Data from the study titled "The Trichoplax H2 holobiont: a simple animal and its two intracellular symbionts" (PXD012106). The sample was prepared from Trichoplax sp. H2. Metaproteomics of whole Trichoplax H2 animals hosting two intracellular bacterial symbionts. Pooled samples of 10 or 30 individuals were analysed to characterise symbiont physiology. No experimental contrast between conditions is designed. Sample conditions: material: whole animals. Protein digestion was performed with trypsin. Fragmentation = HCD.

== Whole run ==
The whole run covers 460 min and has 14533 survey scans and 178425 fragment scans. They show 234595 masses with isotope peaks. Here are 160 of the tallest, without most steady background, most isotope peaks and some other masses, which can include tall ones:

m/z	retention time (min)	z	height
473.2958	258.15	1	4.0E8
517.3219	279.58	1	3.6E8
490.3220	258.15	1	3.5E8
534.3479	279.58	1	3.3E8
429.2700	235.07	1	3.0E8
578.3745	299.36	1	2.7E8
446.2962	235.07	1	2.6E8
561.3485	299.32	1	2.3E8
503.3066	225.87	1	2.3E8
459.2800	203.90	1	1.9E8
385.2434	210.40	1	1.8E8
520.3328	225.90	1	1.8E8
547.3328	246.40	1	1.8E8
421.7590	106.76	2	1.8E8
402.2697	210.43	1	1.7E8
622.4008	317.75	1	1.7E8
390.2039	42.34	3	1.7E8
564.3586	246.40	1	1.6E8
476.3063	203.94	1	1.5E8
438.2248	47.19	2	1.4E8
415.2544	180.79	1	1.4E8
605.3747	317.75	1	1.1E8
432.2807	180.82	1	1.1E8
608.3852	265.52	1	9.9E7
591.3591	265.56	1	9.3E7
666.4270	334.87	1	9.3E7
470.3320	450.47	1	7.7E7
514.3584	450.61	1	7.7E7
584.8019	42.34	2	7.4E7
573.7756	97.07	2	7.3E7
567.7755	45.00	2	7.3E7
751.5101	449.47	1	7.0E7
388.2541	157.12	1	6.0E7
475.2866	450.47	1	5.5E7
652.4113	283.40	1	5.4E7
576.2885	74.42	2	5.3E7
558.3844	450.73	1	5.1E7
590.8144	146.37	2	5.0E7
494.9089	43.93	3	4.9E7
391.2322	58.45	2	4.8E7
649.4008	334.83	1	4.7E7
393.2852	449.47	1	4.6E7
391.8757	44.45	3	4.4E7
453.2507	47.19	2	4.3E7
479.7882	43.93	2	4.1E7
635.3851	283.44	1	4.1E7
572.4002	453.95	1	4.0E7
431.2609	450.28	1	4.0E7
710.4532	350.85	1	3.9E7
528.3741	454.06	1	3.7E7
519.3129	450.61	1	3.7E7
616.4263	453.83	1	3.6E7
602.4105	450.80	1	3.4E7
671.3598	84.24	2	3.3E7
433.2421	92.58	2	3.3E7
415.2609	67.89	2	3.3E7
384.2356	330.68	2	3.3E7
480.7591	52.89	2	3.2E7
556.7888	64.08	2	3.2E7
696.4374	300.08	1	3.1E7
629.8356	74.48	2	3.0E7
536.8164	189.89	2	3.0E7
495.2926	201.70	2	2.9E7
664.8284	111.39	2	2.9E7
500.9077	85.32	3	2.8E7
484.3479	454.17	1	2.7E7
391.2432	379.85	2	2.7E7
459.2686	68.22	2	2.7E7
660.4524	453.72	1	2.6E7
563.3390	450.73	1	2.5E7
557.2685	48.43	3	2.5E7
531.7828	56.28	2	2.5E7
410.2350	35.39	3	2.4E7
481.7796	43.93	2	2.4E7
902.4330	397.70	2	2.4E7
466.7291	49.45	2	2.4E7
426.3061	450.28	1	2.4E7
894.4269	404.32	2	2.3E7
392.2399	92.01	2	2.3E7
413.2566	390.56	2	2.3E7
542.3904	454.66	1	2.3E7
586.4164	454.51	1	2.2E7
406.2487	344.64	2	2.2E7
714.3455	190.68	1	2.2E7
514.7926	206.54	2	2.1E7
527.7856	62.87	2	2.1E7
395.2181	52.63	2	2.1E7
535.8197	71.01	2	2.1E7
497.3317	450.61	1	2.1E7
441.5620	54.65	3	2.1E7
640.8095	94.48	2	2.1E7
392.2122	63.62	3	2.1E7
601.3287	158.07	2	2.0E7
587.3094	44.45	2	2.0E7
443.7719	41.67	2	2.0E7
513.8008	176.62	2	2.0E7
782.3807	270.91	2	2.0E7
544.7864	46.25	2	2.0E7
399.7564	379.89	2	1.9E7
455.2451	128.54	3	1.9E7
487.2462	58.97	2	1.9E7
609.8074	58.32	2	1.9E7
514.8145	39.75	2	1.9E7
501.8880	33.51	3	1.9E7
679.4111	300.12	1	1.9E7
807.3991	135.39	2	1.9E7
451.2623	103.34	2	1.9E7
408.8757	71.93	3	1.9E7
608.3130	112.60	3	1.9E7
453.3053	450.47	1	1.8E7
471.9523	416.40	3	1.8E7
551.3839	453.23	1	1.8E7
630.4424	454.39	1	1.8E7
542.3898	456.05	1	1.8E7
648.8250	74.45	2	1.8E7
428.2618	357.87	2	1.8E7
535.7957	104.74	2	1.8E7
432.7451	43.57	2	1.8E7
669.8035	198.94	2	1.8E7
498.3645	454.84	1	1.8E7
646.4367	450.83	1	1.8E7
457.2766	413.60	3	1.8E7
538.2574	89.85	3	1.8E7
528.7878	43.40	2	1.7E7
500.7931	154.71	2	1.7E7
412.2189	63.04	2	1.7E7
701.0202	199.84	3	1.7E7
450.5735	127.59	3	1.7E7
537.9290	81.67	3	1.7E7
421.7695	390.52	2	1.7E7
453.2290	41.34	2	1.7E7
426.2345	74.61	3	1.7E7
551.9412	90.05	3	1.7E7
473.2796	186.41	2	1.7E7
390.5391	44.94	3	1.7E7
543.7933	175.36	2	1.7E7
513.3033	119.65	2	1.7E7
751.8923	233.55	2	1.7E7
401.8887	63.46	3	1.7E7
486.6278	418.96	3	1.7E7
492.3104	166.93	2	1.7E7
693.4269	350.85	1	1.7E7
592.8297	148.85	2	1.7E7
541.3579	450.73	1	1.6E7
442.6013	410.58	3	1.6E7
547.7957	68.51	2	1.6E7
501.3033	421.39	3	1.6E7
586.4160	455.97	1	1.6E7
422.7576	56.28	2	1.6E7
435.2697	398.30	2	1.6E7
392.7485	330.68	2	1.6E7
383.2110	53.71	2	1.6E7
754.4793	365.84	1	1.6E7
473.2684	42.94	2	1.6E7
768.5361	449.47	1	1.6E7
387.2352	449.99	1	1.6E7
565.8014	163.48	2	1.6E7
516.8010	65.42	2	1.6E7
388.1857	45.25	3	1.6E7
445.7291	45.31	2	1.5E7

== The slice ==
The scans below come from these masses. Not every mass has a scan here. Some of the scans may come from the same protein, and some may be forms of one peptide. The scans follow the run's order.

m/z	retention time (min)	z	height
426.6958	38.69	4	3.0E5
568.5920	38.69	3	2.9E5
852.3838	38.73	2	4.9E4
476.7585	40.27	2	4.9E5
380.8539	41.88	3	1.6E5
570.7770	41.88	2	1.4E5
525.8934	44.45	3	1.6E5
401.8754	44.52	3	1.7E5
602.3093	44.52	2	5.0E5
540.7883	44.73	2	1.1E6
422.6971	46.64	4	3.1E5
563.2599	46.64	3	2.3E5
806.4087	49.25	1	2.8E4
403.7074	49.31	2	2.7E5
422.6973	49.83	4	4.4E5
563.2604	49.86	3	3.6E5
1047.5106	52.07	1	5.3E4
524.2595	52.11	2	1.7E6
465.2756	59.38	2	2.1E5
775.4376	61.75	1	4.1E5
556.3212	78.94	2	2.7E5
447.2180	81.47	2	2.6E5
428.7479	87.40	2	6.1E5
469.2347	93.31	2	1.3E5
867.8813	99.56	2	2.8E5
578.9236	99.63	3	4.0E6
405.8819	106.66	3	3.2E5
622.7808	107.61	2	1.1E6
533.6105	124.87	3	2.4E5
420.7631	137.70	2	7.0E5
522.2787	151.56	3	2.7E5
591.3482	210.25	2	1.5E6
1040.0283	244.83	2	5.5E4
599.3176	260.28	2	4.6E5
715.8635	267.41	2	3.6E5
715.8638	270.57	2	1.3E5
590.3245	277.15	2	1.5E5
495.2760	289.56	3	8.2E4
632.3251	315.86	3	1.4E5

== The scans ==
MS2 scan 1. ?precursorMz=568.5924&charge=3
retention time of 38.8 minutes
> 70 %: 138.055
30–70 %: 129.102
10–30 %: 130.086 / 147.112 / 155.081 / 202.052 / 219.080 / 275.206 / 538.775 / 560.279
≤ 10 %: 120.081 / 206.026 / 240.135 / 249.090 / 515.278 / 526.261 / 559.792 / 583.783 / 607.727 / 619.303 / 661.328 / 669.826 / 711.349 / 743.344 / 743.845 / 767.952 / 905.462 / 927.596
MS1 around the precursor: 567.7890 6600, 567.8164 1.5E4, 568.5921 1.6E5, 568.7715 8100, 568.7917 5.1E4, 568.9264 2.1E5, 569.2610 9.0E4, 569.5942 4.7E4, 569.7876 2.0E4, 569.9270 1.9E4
Interpretation: AM[Oxidation]M[Oxidation]TANFEKDEEKK
Estimated confidence: 99%
Source protein: Uncharacterized protein (TRIADDRAFT_64073, B3S2F6, Trichoplax adhaerens)
Labelled peaks:
- y(1)-H2O, 129.102
- b(2)-CH4SO, 155.081
- b(2), 219.080
- y(2), 275.206
- y(1), 147.112
- y(1)-NH3, 130.086
- immonium F, 120.081
- y(11)^2, 669.826
- y(10)^2, 619.303
- y(12)^2 iso1, 743.845
- y(12)^2, 743.344
- y(12)-CH4SO^2, 711.349
- y(9)^2, 583.783
- y(7), 905.462
- y(4)-H2O, 515.278

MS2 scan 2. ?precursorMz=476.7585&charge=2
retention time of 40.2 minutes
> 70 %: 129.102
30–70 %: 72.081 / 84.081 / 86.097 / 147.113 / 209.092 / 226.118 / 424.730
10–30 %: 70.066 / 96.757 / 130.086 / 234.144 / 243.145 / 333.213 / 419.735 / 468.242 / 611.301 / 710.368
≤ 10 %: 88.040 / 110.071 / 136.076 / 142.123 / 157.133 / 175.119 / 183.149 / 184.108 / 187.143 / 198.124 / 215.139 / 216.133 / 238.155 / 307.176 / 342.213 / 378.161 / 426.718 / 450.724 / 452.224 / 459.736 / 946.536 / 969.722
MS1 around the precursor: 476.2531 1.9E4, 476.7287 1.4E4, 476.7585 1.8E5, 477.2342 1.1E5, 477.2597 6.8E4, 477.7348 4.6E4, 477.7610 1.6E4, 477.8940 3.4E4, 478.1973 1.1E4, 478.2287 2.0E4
Interpretation: NKVYDVSK
Estimated confidence: 99%
Source protein: Cytochrome b5 (TRIADDRAFT_38183, B3S6U7, Trichoplax adhaerens)
Labelled peaks:
- y(1)-H2O, 129.102
- immonium K-NH3, 84.081
- b(2)-NH3, 226.118
- y(1), 147.113
- immonium V, 72.081
- y(6), 710.368
- precursor-NH3^2, 468.242
- y(2), 234.144
- y(5), 611.301
- b(2), 243.145
- y(3), 333.213
- y(1)-NH3, 130.086
- y(7)^2, 419.735
- b(3), 342.213
- immonium D, 88.040
- y(2)-H2O, 216.133
- immonium Y, 136.076

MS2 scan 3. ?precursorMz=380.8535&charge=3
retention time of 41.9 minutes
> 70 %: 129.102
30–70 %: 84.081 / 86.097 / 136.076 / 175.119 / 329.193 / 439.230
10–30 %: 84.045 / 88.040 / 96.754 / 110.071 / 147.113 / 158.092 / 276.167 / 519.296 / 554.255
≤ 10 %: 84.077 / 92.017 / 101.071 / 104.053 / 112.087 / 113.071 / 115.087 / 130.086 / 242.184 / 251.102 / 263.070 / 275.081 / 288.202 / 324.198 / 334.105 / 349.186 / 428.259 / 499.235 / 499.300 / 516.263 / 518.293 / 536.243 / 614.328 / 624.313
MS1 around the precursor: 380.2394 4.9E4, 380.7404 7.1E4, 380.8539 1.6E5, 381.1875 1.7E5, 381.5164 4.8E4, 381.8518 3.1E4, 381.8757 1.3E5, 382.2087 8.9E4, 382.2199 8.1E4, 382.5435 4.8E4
Interpretation: KLC[Carbamidomethyl]NADYTR
Estimated confidence: 99%
Source protein: C2 domain-containing protein (TRIADDRAFT_33811, B3SD98, Trichoplax adhaerens)
Labelled peaks:
- immonium K-NH3, 84.081
- immonium Y, 136.076
- y(1), 175.119
- immonium L/I, 86.097
- y(3), 439.230
- y(2), 276.167
- y(4), 554.255
- immonium D, 88.040
- y(1)-NH3, 158.092
- b(4)-NH3, 499.235
- b(4), 516.263
- immonium R-NH3, 112.087
- y(4)-H2O, 536.243
- b(2), 242.184

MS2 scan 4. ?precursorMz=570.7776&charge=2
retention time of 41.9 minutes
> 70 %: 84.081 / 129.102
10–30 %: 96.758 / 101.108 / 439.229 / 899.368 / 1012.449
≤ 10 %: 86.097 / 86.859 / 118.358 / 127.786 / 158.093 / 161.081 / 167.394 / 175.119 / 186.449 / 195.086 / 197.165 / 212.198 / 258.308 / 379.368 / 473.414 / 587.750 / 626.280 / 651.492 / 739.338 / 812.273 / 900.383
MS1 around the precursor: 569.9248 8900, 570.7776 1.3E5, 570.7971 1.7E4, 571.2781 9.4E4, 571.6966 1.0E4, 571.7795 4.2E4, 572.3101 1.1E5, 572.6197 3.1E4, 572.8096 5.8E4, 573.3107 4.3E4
Interpretation: KLC[Carbamidomethyl]NADYTR
Estimated confidence: 99%
Source protein: C2 domain-containing protein (TRIADDRAFT_33811, B3SD98, Trichoplax adhaerens)
Labelled peaks:
- immonium K-NH3, 84.081
- y(7), 899.368
- y(8), 1012.449
- y(3), 439.229
- a(1), 101.108
- y(6), 739.338
- immonium L/I, 86.097
- y(1), 175.119
- y(1)-NH3, 158.093

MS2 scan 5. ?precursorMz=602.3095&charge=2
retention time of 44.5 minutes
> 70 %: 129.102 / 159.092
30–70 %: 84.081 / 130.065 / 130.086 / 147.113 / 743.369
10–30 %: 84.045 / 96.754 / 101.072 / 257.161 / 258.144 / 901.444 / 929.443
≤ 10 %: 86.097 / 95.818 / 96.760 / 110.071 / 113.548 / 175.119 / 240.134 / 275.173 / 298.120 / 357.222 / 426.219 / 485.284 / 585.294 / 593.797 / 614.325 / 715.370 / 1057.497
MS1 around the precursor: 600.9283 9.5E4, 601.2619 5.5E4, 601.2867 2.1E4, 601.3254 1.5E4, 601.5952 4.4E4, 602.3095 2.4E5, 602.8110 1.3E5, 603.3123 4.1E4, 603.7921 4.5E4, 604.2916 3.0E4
Interpretation: RVTQEEWQK
Estimated confidence: 99%
Source protein: Uncharacterized protein (TRIADDRAFT_64073, B3S2F6, Trichoplax adhaerens)
Labelled peaks:
- y(1)-H2O, 129.102
- immonium W, 159.092
- b(6), 743.369
- y(1), 147.113
- y(1)-NH3, 130.086
- immonium K-NH3, 84.081
- y(2)-NH3, 258.144
- immonium E-H2O, 84.045
- b(7), 929.443
- y(2)-H2O, 257.161
- immonium Q, 101.072
- b(8), 1057.497
- b(5), 614.325
- precursor-NH3^2, 593.797
- y(2), 275.173
- a(6), 715.370
- b(4), 485.284
- b(3), 357.222

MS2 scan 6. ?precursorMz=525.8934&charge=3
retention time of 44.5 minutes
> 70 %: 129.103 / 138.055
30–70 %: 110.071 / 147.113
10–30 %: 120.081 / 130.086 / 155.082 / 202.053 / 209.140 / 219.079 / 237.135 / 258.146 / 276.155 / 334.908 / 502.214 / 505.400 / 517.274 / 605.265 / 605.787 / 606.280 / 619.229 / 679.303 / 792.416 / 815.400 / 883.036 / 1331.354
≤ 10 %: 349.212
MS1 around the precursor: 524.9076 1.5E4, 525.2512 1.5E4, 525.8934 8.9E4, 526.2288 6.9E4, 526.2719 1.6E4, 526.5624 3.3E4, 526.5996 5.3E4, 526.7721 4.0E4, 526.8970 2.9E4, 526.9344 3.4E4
Against scan 1, the neutral mass is about 128.10 Da lighter. Recurring here: that scan's b(2) and y(1). Moved by the same mass, divided by the ion's charge: that scan's y(11)^2 to 605.787 (y(10)^2 here), y(12)^2 to 679.303 (y(11)^2 here).
Interpretation: AM[Oxidation]M[Oxidation]TANFEKDEEK
Estimated confidence: 90%
Source protein: Uncharacterized protein (TRIADDRAFT_64073, B3S2F6, Trichoplax adhaerens)
Labelled peaks:
- y(1)-H2O, 129.103
- y(1), 147.113
- y(1)-NH3, 130.086
- b(2)-CH4SO, 155.082
- y(11)^2, 679.303
- immonium F, 120.081
- y(4)-H2O, 502.214
- b(2), 219.079
- y(10)^2, 605.787
- y(2)-H2O, 258.146
- y(2), 276.155

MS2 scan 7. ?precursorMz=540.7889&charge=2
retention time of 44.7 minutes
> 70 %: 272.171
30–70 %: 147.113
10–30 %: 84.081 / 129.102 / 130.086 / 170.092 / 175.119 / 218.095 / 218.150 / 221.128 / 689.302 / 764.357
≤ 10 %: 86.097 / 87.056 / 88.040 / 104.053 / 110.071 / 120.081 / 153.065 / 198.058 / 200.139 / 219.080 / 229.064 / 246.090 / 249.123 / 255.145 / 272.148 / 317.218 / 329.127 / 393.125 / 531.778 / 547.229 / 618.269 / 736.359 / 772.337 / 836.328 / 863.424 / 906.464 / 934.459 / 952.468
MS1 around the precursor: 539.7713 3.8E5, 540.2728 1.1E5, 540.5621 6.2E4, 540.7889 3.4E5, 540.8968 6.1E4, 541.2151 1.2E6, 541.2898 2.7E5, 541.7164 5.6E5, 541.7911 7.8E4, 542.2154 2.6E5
Interpretation: TFTREEVAK
Estimated confidence: 98%
Source protein: Cytochrome b5 (TRIADDRAFT_38183, B3S6U7, Trichoplax adhaerens)
Labelled peaks:
- y(1), 147.113
- y(1)-H2O, 129.102
- y(1)-NH3, 130.086
- immonium K-NH3, 84.081
- y(2), 218.150
- b(6), 764.357
- a(2), 221.128
- b(8), 934.459
- b(7), 863.424
- y(2)-H2O, 200.139
- immonium F, 120.081
- y(3), 317.218
- a(8), 906.464
- precursor-H2O^2, 531.778
- a(6), 736.359
- b(2), 249.123
Probable co-eluting peptide: NMM[Oxidation]AAC[Carbamidomethyl]DPR [z=2] - y(1) 175.119, b(2) 246.090, y(2) 272.171, b(3) 393.125, y(4) 547.229, y(5) 618.269, y(6) 689.302

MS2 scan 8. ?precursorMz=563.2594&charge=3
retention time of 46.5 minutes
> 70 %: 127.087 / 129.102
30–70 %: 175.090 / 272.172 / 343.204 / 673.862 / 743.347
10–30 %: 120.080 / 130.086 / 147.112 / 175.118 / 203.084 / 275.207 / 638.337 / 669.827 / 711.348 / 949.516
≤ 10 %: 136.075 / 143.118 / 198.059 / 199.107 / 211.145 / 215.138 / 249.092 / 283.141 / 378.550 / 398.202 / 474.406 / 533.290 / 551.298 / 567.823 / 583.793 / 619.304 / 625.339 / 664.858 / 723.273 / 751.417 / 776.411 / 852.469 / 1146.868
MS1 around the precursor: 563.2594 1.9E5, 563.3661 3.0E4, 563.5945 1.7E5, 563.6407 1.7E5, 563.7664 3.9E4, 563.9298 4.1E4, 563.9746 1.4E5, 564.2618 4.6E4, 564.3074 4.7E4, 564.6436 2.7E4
Relative to scan 1, this peptide measures about 16.00 Da lighter. Shared peaks include that scan's y(1), y(2), y(10)^2, y(11)^2 and y(12)^2. Shifted by that mass: scan 1's b(2) to 203.084.
Interpretation: AMM[Oxidation]TANFEKDEEKK
Estimated confidence: 99%
Source protein: Uncharacterized protein (TRIADDRAFT_64073, B3S2F6, Trichoplax adhaerens)
Labelled peaks:
- y(1)-H2O, 129.102
- a(2), 175.090
- y(12)^2, 743.347
- y(11)^2, 669.827
- b(2), 203.084
- y(1), 147.112
- y(1)-NH3, 130.086
- immonium F, 120.080
- y(12)-CH4SO^2, 711.348
- y(2), 275.207
- y(6), 776.411
- y(10)^2, 619.304
- y(4), 533.290

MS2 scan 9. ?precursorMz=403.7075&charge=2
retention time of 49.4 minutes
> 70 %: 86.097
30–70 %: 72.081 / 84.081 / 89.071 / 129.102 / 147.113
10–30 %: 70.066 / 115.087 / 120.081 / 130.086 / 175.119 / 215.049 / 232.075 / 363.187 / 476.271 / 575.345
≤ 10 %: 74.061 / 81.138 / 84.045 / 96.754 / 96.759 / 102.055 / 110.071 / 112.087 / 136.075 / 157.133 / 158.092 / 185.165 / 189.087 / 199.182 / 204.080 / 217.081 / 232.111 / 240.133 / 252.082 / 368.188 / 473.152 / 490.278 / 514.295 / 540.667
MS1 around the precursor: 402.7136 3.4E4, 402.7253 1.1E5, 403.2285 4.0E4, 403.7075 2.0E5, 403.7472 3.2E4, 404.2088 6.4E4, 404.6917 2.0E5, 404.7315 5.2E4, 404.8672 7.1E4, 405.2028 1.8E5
Interpretation: AC[Carbamidomethyl]VLSEK
Estimated confidence: 99%
Source protein: Transmembrane 9 superfamily member (TRIADDRAFT_23833, B3RUA1, Trichoplax adhaerens)
Labelled peaks:
- immonium L/I, 86.097
- immonium V, 72.081
- immonium K-NH3, 84.081
- y(1)-H2O, 129.102
- y(1), 147.113
- b(2), 232.075
- y(4), 476.271
- y(3), 363.187
- y(1)-NH3, 130.086
- y(5), 575.345
- a(2), 204.080
- immonium E-H2O, 84.045
- y(6)^2, 368.188
- internal SE-CO, 189.087
- internal SE, 217.081
- immonium E, 102.055

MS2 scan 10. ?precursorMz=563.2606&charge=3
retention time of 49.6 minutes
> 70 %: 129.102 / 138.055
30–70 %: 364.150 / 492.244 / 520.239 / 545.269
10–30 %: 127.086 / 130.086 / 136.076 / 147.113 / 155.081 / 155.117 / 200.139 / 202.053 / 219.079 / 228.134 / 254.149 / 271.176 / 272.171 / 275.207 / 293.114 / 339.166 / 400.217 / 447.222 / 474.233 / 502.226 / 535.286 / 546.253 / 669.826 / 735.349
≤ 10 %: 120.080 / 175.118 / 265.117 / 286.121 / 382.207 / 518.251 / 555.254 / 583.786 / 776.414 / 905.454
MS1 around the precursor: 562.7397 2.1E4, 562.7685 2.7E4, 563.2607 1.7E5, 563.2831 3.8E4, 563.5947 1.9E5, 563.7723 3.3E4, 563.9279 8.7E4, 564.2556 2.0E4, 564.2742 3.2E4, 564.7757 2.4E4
The same precursor as scan 8, but 3 min later. A modification may sit on another residue here, which would move the fragments between the two sites. The peaks in common include that scan's y(1), y(2), y(6) and y(11)^2.
Interpretation: AM[Oxidation]MTANFEKDEEKK
Estimated confidence: 99%
Source protein: Uncharacterized protein (TRIADDRAFT_64073, B3S2F6, Trichoplax adhaerens)
Labelled peaks:
- y(1)-H2O, 129.102
- b(2), 219.079
- b(2)-CH4SO, 155.081
- y(12)^2, 735.349
- y(1), 147.113
- y(1)-NH3, 130.086
- y(2), 275.207
- y(11)^2, 669.826
- b(3)-CH4SO, 286.121
- y(6), 776.414
- immonium F, 120.080
- y(9)^2, 583.786
- y(8)-NH3^2, 518.251
- y(7), 905.454

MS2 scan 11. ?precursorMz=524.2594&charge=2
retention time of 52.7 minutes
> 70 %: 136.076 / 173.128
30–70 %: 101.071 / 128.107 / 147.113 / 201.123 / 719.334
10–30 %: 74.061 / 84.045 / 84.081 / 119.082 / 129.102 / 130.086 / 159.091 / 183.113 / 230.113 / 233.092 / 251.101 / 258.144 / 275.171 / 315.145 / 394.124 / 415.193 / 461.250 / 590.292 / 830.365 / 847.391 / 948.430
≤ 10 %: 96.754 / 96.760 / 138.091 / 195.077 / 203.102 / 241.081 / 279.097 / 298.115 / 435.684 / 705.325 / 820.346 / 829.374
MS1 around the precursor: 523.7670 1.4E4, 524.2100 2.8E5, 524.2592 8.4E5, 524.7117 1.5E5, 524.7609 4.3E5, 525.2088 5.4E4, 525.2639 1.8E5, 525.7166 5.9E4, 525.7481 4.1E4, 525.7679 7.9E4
Against scan 5, this peptide measures about 156.10 Da lighter. Shared peaks include scan 5's y(1) and y(2). Shifted by that mass: that scan's b(3) to 201.123 (b(2) here).
Interpretation: VTQEEWQK
Estimated confidence: 99%
Source protein: Uncharacterized protein (TRIADDRAFT_64073, B3S2F6, Trichoplax adhaerens)
Labelled peaks:
- a(2), 173.128
- y(1), 147.113
- y(5), 719.334
- b(2), 201.123
- immonium Q, 101.071
- y(1)-H2O, 129.102
- immonium K-NH3, 84.081
- y(6)-H2O^2, 415.193
- y(3), 461.250
- y(4), 590.292
- y(6)-NH3, 830.365
- y(1)-NH3, 130.086
- immonium W, 159.091
- internal TQ, 230.113
- y(6), 847.391
- immonium E-H2O, 84.045
- immonium T, 74.061
- b(2)-H2O, 183.113
- y(2)-NH3, 258.144
- y(2), 275.171
- internal WQ, 315.145
- y(7), 948.430
- y(6)-H2O, 829.374

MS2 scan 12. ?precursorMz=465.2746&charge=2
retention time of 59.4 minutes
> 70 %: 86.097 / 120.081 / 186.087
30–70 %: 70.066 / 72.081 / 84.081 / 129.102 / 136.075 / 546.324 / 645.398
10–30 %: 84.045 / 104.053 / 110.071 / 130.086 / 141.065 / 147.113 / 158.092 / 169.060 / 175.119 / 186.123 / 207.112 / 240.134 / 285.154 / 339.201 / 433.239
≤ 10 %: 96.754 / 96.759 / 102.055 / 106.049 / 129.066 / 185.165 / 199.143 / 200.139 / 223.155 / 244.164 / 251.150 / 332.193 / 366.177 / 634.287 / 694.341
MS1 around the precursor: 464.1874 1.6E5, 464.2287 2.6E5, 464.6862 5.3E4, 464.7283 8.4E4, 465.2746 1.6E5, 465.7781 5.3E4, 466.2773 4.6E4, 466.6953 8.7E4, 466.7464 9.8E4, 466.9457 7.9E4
Interpretation: ANVVITNAK
Estimated confidence: 99%
Source protein: Translation machinery-associated protein 16 (TRIADDRAFT_54603, B3RSH9, Trichoplax adhaerens)
Labelled peaks:
- b(2), 186.087
- immonium L/I, 86.097
- immonium V, 72.081
- y(5), 546.324
- immonium K-NH3, 84.081
- y(1)-H2O, 129.102
- y(6), 645.398
- y(1), 147.113
- b(2)-NH3, 169.060
- y(4), 433.239
- y(1)-NH3, 130.086
- b(3), 285.154
- a(2), 158.092
- internal VV, 199.143
- y(2)-H2O, 200.139
- y(3), 332.193

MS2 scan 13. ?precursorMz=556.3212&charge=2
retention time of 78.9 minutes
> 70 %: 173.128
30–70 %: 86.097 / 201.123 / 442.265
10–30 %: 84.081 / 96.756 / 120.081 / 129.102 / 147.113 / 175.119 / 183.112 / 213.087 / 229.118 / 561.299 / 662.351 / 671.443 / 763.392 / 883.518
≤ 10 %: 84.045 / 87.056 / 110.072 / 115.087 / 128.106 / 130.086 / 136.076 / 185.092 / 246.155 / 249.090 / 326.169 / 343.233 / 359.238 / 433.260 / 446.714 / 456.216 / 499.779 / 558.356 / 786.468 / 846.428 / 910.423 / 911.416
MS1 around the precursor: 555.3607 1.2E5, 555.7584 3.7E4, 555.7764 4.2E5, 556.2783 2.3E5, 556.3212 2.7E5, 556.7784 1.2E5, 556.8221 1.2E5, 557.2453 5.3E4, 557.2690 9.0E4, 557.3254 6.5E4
Interpretation: IDPDLSKPVK
Estimated confidence: 99%
Source protein: Succinate dehydrogenase [ubiquinone] iron-sulfur subunit, mitochondrial (TRIADDRAFT_63313, B3RZ71, Trichoplax adhaerens)
Labelled peaks:
- immonium L/I, 86.097
- y(8)^2, 442.265
- a(2), 201.123
- y(1)-H2O, 129.102
- y(1), 147.113
- immonium K-NH3, 84.081
- y(8), 883.518
- internal DP, 213.087
- y(6), 671.443
- b(2), 229.118
- y(3), 343.233
- y(7), 786.468
- internal DP-CO, 185.092
- y(1)-NH3, 130.086
- y(8)-H2O^2, 433.260
- y(9)^2, 499.779
- y(5), 558.356
- b(3), 326.169
Probable co-eluting peptide: SIM[Oxidation]TTSDIAR [z=2] - y(1) 175.119, y(2) 246.155, y(3) 359.238, y(5) 561.299, y(7) 763.392, y(8) 910.423

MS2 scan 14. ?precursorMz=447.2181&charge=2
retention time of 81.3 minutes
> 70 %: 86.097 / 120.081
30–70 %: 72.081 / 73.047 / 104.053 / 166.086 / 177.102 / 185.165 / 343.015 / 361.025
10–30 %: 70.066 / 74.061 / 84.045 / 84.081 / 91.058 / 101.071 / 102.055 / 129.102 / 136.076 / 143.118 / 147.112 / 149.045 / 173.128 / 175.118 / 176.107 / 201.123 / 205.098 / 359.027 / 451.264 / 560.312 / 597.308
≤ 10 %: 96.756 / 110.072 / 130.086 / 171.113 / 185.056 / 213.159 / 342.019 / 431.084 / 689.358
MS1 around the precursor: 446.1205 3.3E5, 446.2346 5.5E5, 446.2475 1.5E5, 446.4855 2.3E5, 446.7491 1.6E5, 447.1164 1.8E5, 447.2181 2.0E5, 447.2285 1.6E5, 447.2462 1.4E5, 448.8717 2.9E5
Interpretation: NRPQTMF
Estimated confidence: 85%
Source protein: Uncharacterized protein (TRIADDRAFT_64073, B3S2F6, Trichoplax adhaerens)
Labelled peaks:
- immonium F, 120.081
- y(1), 166.086
- immonium M, 104.053
- immonium P, 70.066
- immonium Q-NH3, 84.045
- immonium Q, 101.071
- b(5), 597.308
- immonium T, 74.061

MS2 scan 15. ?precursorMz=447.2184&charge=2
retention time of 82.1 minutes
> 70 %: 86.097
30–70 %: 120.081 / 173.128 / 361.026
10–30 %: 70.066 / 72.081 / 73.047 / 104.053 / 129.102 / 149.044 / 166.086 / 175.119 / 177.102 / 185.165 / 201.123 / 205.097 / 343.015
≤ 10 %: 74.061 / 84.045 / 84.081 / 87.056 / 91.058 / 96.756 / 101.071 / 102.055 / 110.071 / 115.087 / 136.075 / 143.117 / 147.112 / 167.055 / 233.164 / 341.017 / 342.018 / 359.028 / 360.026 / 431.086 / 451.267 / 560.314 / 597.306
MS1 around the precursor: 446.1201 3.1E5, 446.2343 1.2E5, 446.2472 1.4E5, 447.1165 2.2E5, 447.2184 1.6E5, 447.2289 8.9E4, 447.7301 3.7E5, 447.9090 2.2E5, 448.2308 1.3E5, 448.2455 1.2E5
Interpretation: NRPQTMF
Estimated confidence: 80%
Source protein: Uncharacterized protein (TRIADDRAFT_64073, B3S2F6, Trichoplax adhaerens), if the peptide is right
Labelled peaks:
- immonium F, 120.081
- immonium M, 104.053
- y(1), 166.086
- immonium P, 70.066
- immonium Q-NH3, 84.045
- immonium Q, 101.071
- a(1), 87.056
- b(5), 597.306
- immonium T, 74.061

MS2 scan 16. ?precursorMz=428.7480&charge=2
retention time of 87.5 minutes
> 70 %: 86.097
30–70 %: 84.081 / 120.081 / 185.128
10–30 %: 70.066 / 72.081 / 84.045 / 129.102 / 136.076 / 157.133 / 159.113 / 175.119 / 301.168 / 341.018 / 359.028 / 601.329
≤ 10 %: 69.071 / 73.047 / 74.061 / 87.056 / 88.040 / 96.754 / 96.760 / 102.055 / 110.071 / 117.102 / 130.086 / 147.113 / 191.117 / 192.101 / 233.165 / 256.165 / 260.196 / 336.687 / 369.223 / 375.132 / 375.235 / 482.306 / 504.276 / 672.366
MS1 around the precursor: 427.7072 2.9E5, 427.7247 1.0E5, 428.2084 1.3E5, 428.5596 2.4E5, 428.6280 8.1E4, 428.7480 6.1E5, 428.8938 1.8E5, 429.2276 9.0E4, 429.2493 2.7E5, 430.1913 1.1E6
Interpretation: IAAPESLR
Estimated confidence: 98%
Source protein: Nucleoside diphosphate kinase homolog 5 (TRIADDRAFT_50304, B3RY67, Trichoplax adhaerens)
Labelled peaks:
- immonium L/I, 86.097
- b(2), 185.128
- a(2), 157.133
- y(5)^2, 301.168
- immonium P, 70.066
- y(5), 601.329
- y(1), 175.119
- immonium E-H2O, 84.045
- immonium E, 102.055
- y(6), 672.366
- y(3), 375.235
- y(6)^2, 336.687
- y(4), 504.276
- b(3), 256.165

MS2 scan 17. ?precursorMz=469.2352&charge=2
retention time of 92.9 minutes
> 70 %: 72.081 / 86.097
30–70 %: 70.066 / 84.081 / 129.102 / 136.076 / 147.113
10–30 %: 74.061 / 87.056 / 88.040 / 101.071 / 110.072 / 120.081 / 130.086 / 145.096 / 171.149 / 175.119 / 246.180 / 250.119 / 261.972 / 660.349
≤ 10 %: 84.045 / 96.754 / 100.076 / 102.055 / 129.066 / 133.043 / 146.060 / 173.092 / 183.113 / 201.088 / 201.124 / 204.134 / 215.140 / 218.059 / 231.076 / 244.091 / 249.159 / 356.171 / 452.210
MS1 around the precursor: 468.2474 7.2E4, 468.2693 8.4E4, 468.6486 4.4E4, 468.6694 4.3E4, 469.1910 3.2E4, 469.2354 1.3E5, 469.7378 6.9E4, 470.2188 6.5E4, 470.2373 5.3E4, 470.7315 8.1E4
Interpretation: not identified

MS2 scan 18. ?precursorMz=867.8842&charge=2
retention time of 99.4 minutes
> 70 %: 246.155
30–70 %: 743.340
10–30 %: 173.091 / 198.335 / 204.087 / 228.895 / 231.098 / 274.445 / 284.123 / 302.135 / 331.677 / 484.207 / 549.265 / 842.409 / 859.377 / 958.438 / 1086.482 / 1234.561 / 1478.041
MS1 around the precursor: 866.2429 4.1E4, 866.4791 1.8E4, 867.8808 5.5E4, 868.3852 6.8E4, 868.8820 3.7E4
Interpretation: EATEAFEDVGHSTDAR
Estimated confidence: 90%
Source protein: Cytochrome b5 (TRIADDRAFT_38183, B3S6U7, Trichoplax adhaerens)
Labelled peaks:
- y(2), 246.155
- y(7), 743.340
- b(3), 302.135
- y(8), 842.409
- precursor-NH3^2, 859.377
- y(5), 549.265
- b(3)-H2O, 284.123
- y(10), 1086.482
- a(2), 173.091
- b(5)-H2O, 484.207
- internal TE, 231.098

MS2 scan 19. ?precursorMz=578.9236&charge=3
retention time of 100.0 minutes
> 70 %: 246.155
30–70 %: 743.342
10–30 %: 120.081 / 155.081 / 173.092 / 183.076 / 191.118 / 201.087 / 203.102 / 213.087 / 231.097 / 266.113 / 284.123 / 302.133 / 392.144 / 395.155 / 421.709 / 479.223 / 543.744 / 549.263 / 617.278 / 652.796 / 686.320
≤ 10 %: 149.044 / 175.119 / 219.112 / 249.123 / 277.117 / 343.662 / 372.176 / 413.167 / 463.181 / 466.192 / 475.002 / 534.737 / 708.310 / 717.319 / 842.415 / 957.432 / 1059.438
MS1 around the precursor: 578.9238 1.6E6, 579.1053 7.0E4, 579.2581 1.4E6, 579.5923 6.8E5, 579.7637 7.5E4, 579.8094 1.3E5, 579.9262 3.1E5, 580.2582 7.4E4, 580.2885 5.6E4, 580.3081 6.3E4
Same neutral mass as scan 18, in a different charge state. Shared peaks include scan 18's b(3), y(2), y(5), y(7) and y(8).
Interpretation: EATEAFEDVGHSTDAR
Estimated confidence: 99%
Source protein: Cytochrome b5 (TRIADDRAFT_38183, B3S6U7, Trichoplax adhaerens)
Labelled peaks:
- y(2), 246.155
- y(7), 743.342
- a(2), 173.092
- y(11)^2, 617.278
- y(12)^2, 652.796
- b(2)-H2O, 183.076
- immonium F, 120.081
- internal TE, 231.097
- y(5), 549.263
- b(3), 302.133
- b(3)-H2O, 284.123
- y(10)^2, 543.744
- internal TE-CO, 203.102
- b(2), 201.087
- y(9)^2, 479.223
- y(6), 686.320
- internal AF-CO, 191.118
- internal TE-H2O, 213.087
- y(8)^2, 421.709
- internal FED, 392.144
- y(9), 957.432
- y(1), 175.119
- y(8), 842.415
- y(6)^2, 343.662
- internal FE, 277.117
- y(7)^2, 372.176
- internal FE-CO, 249.123
- internal AF, 219.112
- y(10)-H2O^2, 534.737
- b(4)-H2O, 413.167
- y(13)^2, 717.319
- y(13)-H2O^2, 708.310
- internal AFED, 463.181

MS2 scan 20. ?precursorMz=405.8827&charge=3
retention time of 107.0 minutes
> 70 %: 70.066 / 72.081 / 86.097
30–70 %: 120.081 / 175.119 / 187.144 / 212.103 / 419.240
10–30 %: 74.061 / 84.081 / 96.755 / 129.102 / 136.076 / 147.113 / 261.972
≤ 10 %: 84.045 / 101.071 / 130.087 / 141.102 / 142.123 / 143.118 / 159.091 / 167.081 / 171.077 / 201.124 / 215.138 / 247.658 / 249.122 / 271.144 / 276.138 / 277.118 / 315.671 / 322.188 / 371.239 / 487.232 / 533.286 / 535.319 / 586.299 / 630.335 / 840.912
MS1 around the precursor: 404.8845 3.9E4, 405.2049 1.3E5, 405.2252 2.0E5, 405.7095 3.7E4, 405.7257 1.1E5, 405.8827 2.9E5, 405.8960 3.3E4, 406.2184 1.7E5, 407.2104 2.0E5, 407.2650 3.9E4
Interpretation: M[Oxidation]KPNVPNPFR
Estimated confidence: 99%
Source protein: Uncharacterized protein (TRIADDRAFT_64073, B3S2F6, Trichoplax adhaerens)
Labelled peaks:
- immonium V, 72.081
- immonium P, 70.066
- immonium F, 120.081
- y(1), 175.119
- y(3), 419.240
- internal PN, 212.103
- immonium K-NH3, 84.081
- y(4), 533.286
- y(5)^2, 315.671
- b(4), 487.232
- y(2), 322.188
- y(5), 630.335
- b(5), 586.299
- b(2), 276.138

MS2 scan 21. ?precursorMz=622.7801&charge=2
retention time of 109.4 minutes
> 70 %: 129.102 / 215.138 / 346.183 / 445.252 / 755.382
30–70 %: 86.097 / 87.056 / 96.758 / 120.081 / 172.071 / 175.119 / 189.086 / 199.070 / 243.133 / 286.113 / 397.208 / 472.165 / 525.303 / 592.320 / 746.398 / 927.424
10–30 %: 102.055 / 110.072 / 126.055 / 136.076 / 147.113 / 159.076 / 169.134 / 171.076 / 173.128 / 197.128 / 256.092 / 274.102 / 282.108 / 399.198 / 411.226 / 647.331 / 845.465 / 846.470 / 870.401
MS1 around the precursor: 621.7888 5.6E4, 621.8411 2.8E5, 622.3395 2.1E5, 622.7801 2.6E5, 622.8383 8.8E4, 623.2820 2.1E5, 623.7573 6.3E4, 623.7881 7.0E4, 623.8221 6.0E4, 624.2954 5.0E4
Interpretation: ESTGDYFVGNR
Estimated confidence: 99%
Source protein: Uncharacterized protein (TRIADDRAFT_64073, B3S2F6, Trichoplax adhaerens)
Labelled peaks:
- y(3), 346.183
- y(4), 445.252
- y(6), 755.382
- y(5), 592.320
- y(8), 927.424
- immonium N, 87.056
- immonium F, 120.081
- b(5)-H2O, 472.165
- y(1), 175.119
- internal GN, 172.071
- a(2), 189.086
- b(2)-H2O, 199.070
- y(7), 870.401
- immonium Y, 136.076
- internal TGD, 274.102
- a(1), 102.055
- internal TGD-H2O, 256.092
- internal TG, 159.076

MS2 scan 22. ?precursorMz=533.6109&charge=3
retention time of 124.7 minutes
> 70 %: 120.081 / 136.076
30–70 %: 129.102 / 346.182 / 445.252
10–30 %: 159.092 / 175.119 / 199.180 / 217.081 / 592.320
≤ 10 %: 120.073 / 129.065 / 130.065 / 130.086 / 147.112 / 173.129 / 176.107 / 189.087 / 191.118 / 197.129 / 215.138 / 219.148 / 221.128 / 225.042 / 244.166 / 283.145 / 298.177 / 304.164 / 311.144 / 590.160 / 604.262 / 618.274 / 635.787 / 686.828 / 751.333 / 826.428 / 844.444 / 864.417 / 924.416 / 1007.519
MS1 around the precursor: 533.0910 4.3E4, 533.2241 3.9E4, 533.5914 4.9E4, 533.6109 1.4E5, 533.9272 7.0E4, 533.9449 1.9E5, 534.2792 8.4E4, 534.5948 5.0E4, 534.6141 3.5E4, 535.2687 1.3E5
Against scan 21, this peptide measures about 354.27 Da heavier. The peaks in common include scan 21's y(1), y(3), y(4) and y(5).
Interpretation: ILKESTGDYFVGNR
Estimated confidence: 90%
Source protein: Uncharacterized protein (TRIADDRAFT_64073, B3S2F6, Trichoplax adhaerens)
Labelled peaks:
- immonium F, 120.081
- immonium Y, 136.076
- y(4), 445.252
- y(3), 346.182
- y(5), 592.320
- y(1), 175.119
- a(2), 199.180
- internal ES, 217.081
- b(8), 844.444
- b(8)-H2O, 826.428
- y(12)^2, 686.828
- internal FVG, 304.164
- internal ST, 189.087

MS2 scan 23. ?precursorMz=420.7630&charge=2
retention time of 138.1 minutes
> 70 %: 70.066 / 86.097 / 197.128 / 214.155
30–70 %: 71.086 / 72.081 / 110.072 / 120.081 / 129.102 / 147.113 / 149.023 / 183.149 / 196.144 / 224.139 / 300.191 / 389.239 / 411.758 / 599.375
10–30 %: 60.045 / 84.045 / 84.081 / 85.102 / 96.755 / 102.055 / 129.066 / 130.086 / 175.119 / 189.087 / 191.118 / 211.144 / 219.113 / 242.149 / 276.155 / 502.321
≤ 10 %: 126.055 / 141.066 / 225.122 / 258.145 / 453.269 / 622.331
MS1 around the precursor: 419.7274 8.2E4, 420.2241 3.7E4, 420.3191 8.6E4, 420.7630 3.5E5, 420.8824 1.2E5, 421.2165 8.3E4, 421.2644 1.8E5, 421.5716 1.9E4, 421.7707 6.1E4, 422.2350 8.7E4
Interpretation: QLPILEK
Estimated confidence: 90%
Source protein: Uncharacterized protein (TRIADDRAFT_64073, B3S2F6, Trichoplax adhaerens)
Labelled peaks:
- immonium L/I, 86.097
- immonium P, 70.066
- a(2), 214.155
- y(5)^2, 300.191
- y(1), 147.113
- internal LP-CO, 183.149
- y(1)-H2O, 129.102
- y(3), 389.239
- y(5), 599.375
- b(2)-H2O, 224.139
- precursor-H2O^2, 411.758
- y(1)-NH3, 130.086
- internal LP, 211.144
- immonium K-NH3, 84.081
- y(2), 276.155
- immonium E, 102.055
- immonium E-H2O, 84.045
- y(4), 502.321
- b(2), 242.149
- internal PILE, 453.269
- b(2)-NH3, 225.122
- y(2)-H2O, 258.145

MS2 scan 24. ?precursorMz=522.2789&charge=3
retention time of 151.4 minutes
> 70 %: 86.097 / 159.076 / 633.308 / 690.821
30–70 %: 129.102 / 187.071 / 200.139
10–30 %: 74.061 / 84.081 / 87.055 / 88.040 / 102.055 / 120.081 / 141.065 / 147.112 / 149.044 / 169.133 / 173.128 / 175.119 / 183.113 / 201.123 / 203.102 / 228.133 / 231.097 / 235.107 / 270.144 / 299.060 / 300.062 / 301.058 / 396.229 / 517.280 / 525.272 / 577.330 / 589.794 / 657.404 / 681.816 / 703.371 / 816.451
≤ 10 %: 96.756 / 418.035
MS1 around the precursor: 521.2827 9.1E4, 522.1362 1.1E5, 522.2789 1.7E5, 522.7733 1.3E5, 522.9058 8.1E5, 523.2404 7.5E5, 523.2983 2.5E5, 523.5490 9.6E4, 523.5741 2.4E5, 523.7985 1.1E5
Interpretation: TESIKDSLNPSFVK
Estimated confidence: 60%
Source protein: C2 domain-containing protein (TRIADDRAFT_33811, B3SD98, Trichoplax adhaerens), if the peptide is right
Labelled peaks:
- immonium L/I, 86.097
- y(1)-H2O, 129.102
- immonium F, 120.081
- a(2), 203.102
- immonium K-NH3, 84.081
- immonium D, 88.040
- y(5), 577.330
- y(1), 147.112
- y(1)^2, 74.061
- b(2), 231.097
- immonium N, 87.055
- immonium E, 102.055

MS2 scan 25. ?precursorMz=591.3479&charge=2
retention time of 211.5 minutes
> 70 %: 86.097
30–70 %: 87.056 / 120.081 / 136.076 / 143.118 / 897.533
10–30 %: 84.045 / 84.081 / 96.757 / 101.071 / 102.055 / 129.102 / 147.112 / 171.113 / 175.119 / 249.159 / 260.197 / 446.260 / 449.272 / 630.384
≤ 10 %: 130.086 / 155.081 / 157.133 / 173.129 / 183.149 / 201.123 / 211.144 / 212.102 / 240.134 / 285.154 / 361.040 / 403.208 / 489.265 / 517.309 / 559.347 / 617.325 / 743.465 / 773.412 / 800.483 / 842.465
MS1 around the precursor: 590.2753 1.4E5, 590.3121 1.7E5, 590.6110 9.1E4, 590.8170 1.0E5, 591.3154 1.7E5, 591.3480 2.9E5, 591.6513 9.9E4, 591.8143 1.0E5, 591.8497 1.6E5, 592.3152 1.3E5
Interpretation: GLNPGLAIGEIK
Estimated confidence: 99%
Source protein: Succinate dehydrogenase [ubiquinone] iron-sulfur subunit, mitochondrial (TRIADDRAFT_63313, B3RZ71, Trichoplax adhaerens)
Labelled peaks:
- immonium L/I, 86.097
- a(2), 143.118
- immonium N, 87.056
- y(9), 897.533
- y(1)-H2O, 129.102
- y(1), 147.112
- b(2), 171.113
- y(9)^2, 449.272
- immonium E-H2O, 84.045
- immonium K-NH3, 84.081
- y(6), 630.384
- y(4), 446.260
- y(2), 260.197
- immonium E, 102.055
- b(3), 285.154
- y(5), 559.347
- y(1)-NH3, 130.086
- y(8), 800.483
- internal NP, 212.102
- y(7), 743.465
- internal PG, 155.081

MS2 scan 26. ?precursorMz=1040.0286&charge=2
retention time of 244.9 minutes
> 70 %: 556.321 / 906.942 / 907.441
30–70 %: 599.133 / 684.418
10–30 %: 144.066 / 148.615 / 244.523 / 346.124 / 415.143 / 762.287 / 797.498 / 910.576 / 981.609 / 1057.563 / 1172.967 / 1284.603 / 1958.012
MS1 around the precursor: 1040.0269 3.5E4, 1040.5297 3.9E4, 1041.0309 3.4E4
Interpretation: [Acetyl]-TSDSYQC[Carbamidomethyl]TLAIIKPNAVR
Estimated confidence: 90%
Source protein: Nucleoside diphosphate kinase homolog 5 (TRIADDRAFT_50304, B3RY67, Trichoplax adhaerens)
Labelled peaks:
- y(5), 556.321
- y(6), 684.418
- y(7), 797.498
- y(9), 981.609
- y(8), 910.576
- b(3), 346.124
- b(4)-H2O, 415.143
- b(1), 144.066

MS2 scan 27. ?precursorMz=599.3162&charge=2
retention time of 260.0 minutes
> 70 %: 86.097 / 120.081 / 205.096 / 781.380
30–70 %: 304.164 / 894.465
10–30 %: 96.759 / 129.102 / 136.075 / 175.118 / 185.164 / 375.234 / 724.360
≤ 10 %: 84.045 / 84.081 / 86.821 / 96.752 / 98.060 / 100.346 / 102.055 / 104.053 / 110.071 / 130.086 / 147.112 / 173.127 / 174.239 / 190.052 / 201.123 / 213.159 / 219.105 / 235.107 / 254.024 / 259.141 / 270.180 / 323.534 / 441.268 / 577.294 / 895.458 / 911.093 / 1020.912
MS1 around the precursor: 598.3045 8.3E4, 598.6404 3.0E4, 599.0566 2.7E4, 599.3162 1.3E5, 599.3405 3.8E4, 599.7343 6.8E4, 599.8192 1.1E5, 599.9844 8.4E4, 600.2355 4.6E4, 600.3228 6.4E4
Interpretation: FGVLGFSDSLR
Estimated confidence: 99%
Source protein: Uncharacterized protein (TRIADDRAFT_54855, B3RT66, Trichoplax adhaerens)
Labelled peaks:
- y(7), 781.380
- immonium L/I, 86.097
- immonium F, 120.081
- b(2), 205.096
- b(3), 304.164
- y(8), 894.465
- y(1), 175.118
- internal VL-CO, 185.164
- y(3), 375.234
- y(6), 724.360
- internal SL-CO, 173.127
- y(5), 577.294
- internal FS, 235.107
- internal GVL, 270.180
- internal VL, 213.159
- internal SL, 201.123

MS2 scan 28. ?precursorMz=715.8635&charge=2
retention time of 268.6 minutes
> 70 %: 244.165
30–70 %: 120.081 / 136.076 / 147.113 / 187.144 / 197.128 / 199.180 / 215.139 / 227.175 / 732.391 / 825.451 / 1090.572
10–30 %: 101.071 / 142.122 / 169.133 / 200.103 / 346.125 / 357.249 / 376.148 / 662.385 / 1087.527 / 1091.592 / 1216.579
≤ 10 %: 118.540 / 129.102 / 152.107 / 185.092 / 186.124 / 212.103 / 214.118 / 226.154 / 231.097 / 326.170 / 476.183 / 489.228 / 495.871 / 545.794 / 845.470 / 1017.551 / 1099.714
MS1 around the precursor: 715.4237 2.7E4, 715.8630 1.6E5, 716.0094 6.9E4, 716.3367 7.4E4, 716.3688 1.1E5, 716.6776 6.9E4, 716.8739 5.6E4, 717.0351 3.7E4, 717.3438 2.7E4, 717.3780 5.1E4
Interpretation: LTEDFYGTFLPK
Estimated confidence: 99%
Source protein: Uncharacterized protein (TRIADDRAFT_64073, B3S2F6, Trichoplax adhaerens)
Labelled peaks:
- y(2), 244.165
- a(2), 187.144
- immonium F, 120.081
- b(2), 215.139
- y(1), 147.113
- b(2)-H2O, 197.128
- immonium Y, 136.076
- y(7), 825.451
- y(6), 662.385
- y(9), 1087.527
- y(3), 357.249
- internal TED, 346.125
- y(10), 1216.579
- y(2)-H2O, 226.154
- b(3)-H2O, 326.170
- internal TE, 231.097
- y(1)-H2O, 129.102

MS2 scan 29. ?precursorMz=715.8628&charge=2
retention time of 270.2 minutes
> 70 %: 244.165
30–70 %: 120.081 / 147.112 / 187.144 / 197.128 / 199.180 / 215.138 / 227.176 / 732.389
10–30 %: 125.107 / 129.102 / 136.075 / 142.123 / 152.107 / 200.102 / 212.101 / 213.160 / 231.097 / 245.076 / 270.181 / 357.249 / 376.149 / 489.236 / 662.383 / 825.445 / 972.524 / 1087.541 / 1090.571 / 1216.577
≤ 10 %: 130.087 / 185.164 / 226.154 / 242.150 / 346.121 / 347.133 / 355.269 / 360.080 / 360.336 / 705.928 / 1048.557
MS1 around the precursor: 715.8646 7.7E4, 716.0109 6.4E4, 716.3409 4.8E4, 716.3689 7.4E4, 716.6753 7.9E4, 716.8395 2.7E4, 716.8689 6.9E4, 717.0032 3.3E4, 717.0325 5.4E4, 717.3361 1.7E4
The same precursor as scan 28, but 2 min later. Shared peaks include scan 28's b(2), y(1), y(2), y(3), y(6), y(7), y(9) and y(10).
Interpretation: LTEDFYGTFLPK
Estimated confidence: 99%
Source protein: Uncharacterized protein (TRIADDRAFT_64073, B3S2F6, Trichoplax adhaerens)
Labelled peaks:
- y(2), 244.165
- a(2), 187.144
- b(2)-H2O, 197.128
- immonium F, 120.081
- y(1), 147.112
- b(2), 215.138
- y(1)-H2O, 129.102
- y(6), 662.383
- immonium Y, 136.075
- y(10), 1216.577
- y(7), 825.445
- internal ED, 245.076
- y(8), 972.524
- y(9), 1087.541
- y(3), 357.249
- internal TE, 231.097
- internal TED, 346.121
- y(1)-NH3, 130.087
- y(2)-H2O, 226.154

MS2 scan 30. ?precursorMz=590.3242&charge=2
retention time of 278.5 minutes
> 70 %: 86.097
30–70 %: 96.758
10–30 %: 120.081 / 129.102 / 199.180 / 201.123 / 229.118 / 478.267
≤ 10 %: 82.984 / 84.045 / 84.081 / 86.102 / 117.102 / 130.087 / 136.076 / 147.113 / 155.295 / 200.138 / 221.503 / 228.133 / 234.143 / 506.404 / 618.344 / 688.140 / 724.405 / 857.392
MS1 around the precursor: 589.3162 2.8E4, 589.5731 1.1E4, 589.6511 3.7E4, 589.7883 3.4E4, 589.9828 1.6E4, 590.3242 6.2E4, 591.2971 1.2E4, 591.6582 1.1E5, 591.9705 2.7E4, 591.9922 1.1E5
Interpretation: DIVQFVPFSK
Estimated confidence: 99%
Source protein: C2 domain-containing protein (TRIADDRAFT_33811, B3SD98, Trichoplax adhaerens)
Labelled peaks:
- immonium L/I, 86.097
- y(4), 478.267
- immonium F, 120.081
- a(2), 201.123
- b(2), 229.118
- y(1)-H2O, 129.102
- internal VQ, 228.133
- immonium K-NH3, 84.081
- y(6), 724.405
- immonium Q-NH3, 84.045
- y(1)-NH3, 130.087
- y(1), 147.113
- internal VQ-CO, 200.138
- y(2), 234.143

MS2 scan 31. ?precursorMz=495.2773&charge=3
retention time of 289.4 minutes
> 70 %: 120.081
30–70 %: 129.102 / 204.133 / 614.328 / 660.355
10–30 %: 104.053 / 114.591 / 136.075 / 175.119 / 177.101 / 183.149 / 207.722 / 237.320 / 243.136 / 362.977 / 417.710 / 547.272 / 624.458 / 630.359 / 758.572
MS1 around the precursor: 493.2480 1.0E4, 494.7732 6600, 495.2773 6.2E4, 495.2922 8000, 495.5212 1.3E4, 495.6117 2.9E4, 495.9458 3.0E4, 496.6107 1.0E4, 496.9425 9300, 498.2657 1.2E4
Interpretation: no confident match

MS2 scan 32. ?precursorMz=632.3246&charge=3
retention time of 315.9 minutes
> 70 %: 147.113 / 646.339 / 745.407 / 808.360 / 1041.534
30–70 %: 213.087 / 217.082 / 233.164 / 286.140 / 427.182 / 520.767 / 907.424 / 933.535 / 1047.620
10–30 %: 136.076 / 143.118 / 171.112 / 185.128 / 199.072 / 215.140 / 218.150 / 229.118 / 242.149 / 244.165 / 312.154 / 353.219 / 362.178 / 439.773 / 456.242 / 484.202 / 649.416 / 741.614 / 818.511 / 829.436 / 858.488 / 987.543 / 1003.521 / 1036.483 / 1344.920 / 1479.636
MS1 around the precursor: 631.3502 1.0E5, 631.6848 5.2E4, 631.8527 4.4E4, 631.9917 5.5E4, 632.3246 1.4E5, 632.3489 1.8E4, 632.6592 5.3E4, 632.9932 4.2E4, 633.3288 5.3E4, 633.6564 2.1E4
Interpretation: unassigned

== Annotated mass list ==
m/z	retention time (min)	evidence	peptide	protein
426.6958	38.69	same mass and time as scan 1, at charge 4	AM[Oxidation]M[Oxidation]TANFEKDEEKK	Uncharacterized protein (B3S2F6)
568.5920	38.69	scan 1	AM[Oxidation]M[Oxidation]TANFEKDEEKK	Uncharacterized protein (B3S2F6)
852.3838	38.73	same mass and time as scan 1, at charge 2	AM[Oxidation]M[Oxidation]TANFEKDEEKK	Uncharacterized protein (B3S2F6)
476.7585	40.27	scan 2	NKVYDVSK	Cytochrome b5 (B3S6U7)
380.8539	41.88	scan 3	KLC[Carbamidomethyl]NADYTR	C2 domain-containing protein (B3SD98)
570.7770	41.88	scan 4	KLC[Carbamidomethyl]NADYTR	C2 domain-containing protein (B3SD98)
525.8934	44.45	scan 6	AM[Oxidation]M[Oxidation]TANFEKDEEK	Uncharacterized protein (B3S2F6)
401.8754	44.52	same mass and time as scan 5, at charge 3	RVTQEEWQK	Uncharacterized protein (B3S2F6)
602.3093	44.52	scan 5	RVTQEEWQK	Uncharacterized protein (B3S2F6)
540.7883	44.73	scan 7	TFTREEVAK	Cytochrome b5 (B3S6U7)
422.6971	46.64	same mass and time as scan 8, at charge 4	AMM[Oxidation]TANFEKDEEKK	Uncharacterized protein (B3S2F6)
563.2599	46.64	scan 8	AMM[Oxidation]TANFEKDEEKK	Uncharacterized protein (B3S2F6)
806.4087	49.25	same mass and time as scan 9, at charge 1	AC[Carbamidomethyl]VLSEK	Transmembrane 9 superfamily member (B3RUA1)
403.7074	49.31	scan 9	AC[Carbamidomethyl]VLSEK	Transmembrane 9 superfamily member (B3RUA1)
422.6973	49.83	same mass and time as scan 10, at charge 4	AM[Oxidation]MTANFEKDEEKK	Uncharacterized protein (B3S2F6)
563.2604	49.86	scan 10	AM[Oxidation]MTANFEKDEEKK	Uncharacterized protein (B3S2F6)
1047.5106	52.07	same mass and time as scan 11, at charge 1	VTQEEWQK	Uncharacterized protein (B3S2F6)
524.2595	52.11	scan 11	VTQEEWQK	Uncharacterized protein (B3S2F6)
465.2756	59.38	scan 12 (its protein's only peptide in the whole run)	ANVVITNAK	Translation machinery-associated protein 16 (B3RSH9) (rests on one peptide)
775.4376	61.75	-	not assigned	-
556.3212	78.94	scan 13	IDPDLSKPVK	Succinate dehydrogenase [ubiquinone] iron-sulfur subunit, mitochondrial (B3RZ71)
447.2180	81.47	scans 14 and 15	NRPQTMF	Uncharacterized protein (B3S2F6)
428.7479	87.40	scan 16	IAAPESLR	Nucleoside diphosphate kinase homolog 5 (B3RY67)
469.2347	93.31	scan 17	not assigned	-
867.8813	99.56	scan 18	EATEAFEDVGHSTDAR	Cytochrome b5 (B3S6U7)
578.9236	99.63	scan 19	EATEAFEDVGHSTDAR	Cytochrome b5 (B3S6U7)
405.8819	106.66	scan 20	M[Oxidation]KPNVPNPFR	Uncharacterized protein (B3S2F6)
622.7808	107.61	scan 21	ESTGDYFVGNR	Uncharacterized protein (B3S2F6)
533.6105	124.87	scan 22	ILKESTGDYFVGNR	Uncharacterized protein (B3S2F6)
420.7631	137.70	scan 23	QLPILEK	Uncharacterized protein (B3S2F6)
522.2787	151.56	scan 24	TESIKDSLNPSFVK (uncertain)	C2 domain-containing protein (B3SD98), if the peptide is right
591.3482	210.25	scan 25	GLNPGLAIGEIK	Succinate dehydrogenase [ubiquinone] iron-sulfur subunit, mitochondrial (B3RZ71)
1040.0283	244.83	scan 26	[Acetyl]-TSDSYQC[Carbamidomethyl]TLAIIKPNAVR	Nucleoside diphosphate kinase homolog 5 (B3RY67)
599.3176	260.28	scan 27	FGVLGFSDSLR	Uncharacterized protein (B3RT66)
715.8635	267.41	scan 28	LTEDFYGTFLPK	Uncharacterized protein (B3S2F6)
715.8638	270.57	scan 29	LTEDFYGTFLPK	Uncharacterized protein (B3S2F6)
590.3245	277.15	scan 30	DIVQFVPFSK	C2 domain-containing protein (B3SD98)
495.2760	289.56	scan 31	not assigned	-
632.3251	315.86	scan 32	not assigned	-

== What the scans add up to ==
- Scans 1, 5, 6, 8, 10, 11, 14, 20, 21, 22, 23, 28 and 29: 10 peptides of Uncharacterized protein (TRIADDRAFT_64073, B3S2F6, Trichoplax adhaerens). These scans cover residues 33-58, 103-116, 119-130, 138-151 and 199-205 of its 205 residues. Scan 15 may belong here too.
- Scans 2, 7, 18 and 19: 3 peptides of Cytochrome b5 (TRIADDRAFT_38183, B3S6U7, Trichoplax adhaerens). These scans cover residues 9-17, 30-37 and 56-71 of its 132 residues.
- Scans 3, 4 and 30: 2 peptides of C2 domain-containing protein (TRIADDRAFT_33811, B3SD98, Trichoplax adhaerens). These scans cover residues 207-215 and 487-496 of its 545 residues. Scan 24 may belong here too.
- Scans 13 and 25: 2 peptides of Succinate dehydrogenase [ubiquinone] iron-sulfur subunit, mitochondrial (TRIADDRAFT_63313, B3RZ71, Trichoplax adhaerens). These scans cover residues 115-124 and 254-265 of its 273 residues.
- Scans 16 and 26: 2 peptides of Nucleoside diphosphate kinase homolog 5 (TRIADDRAFT_50304, B3RY67, Trichoplax adhaerens). These scans cover residues 2-19 and 101-108 of its 200 residues.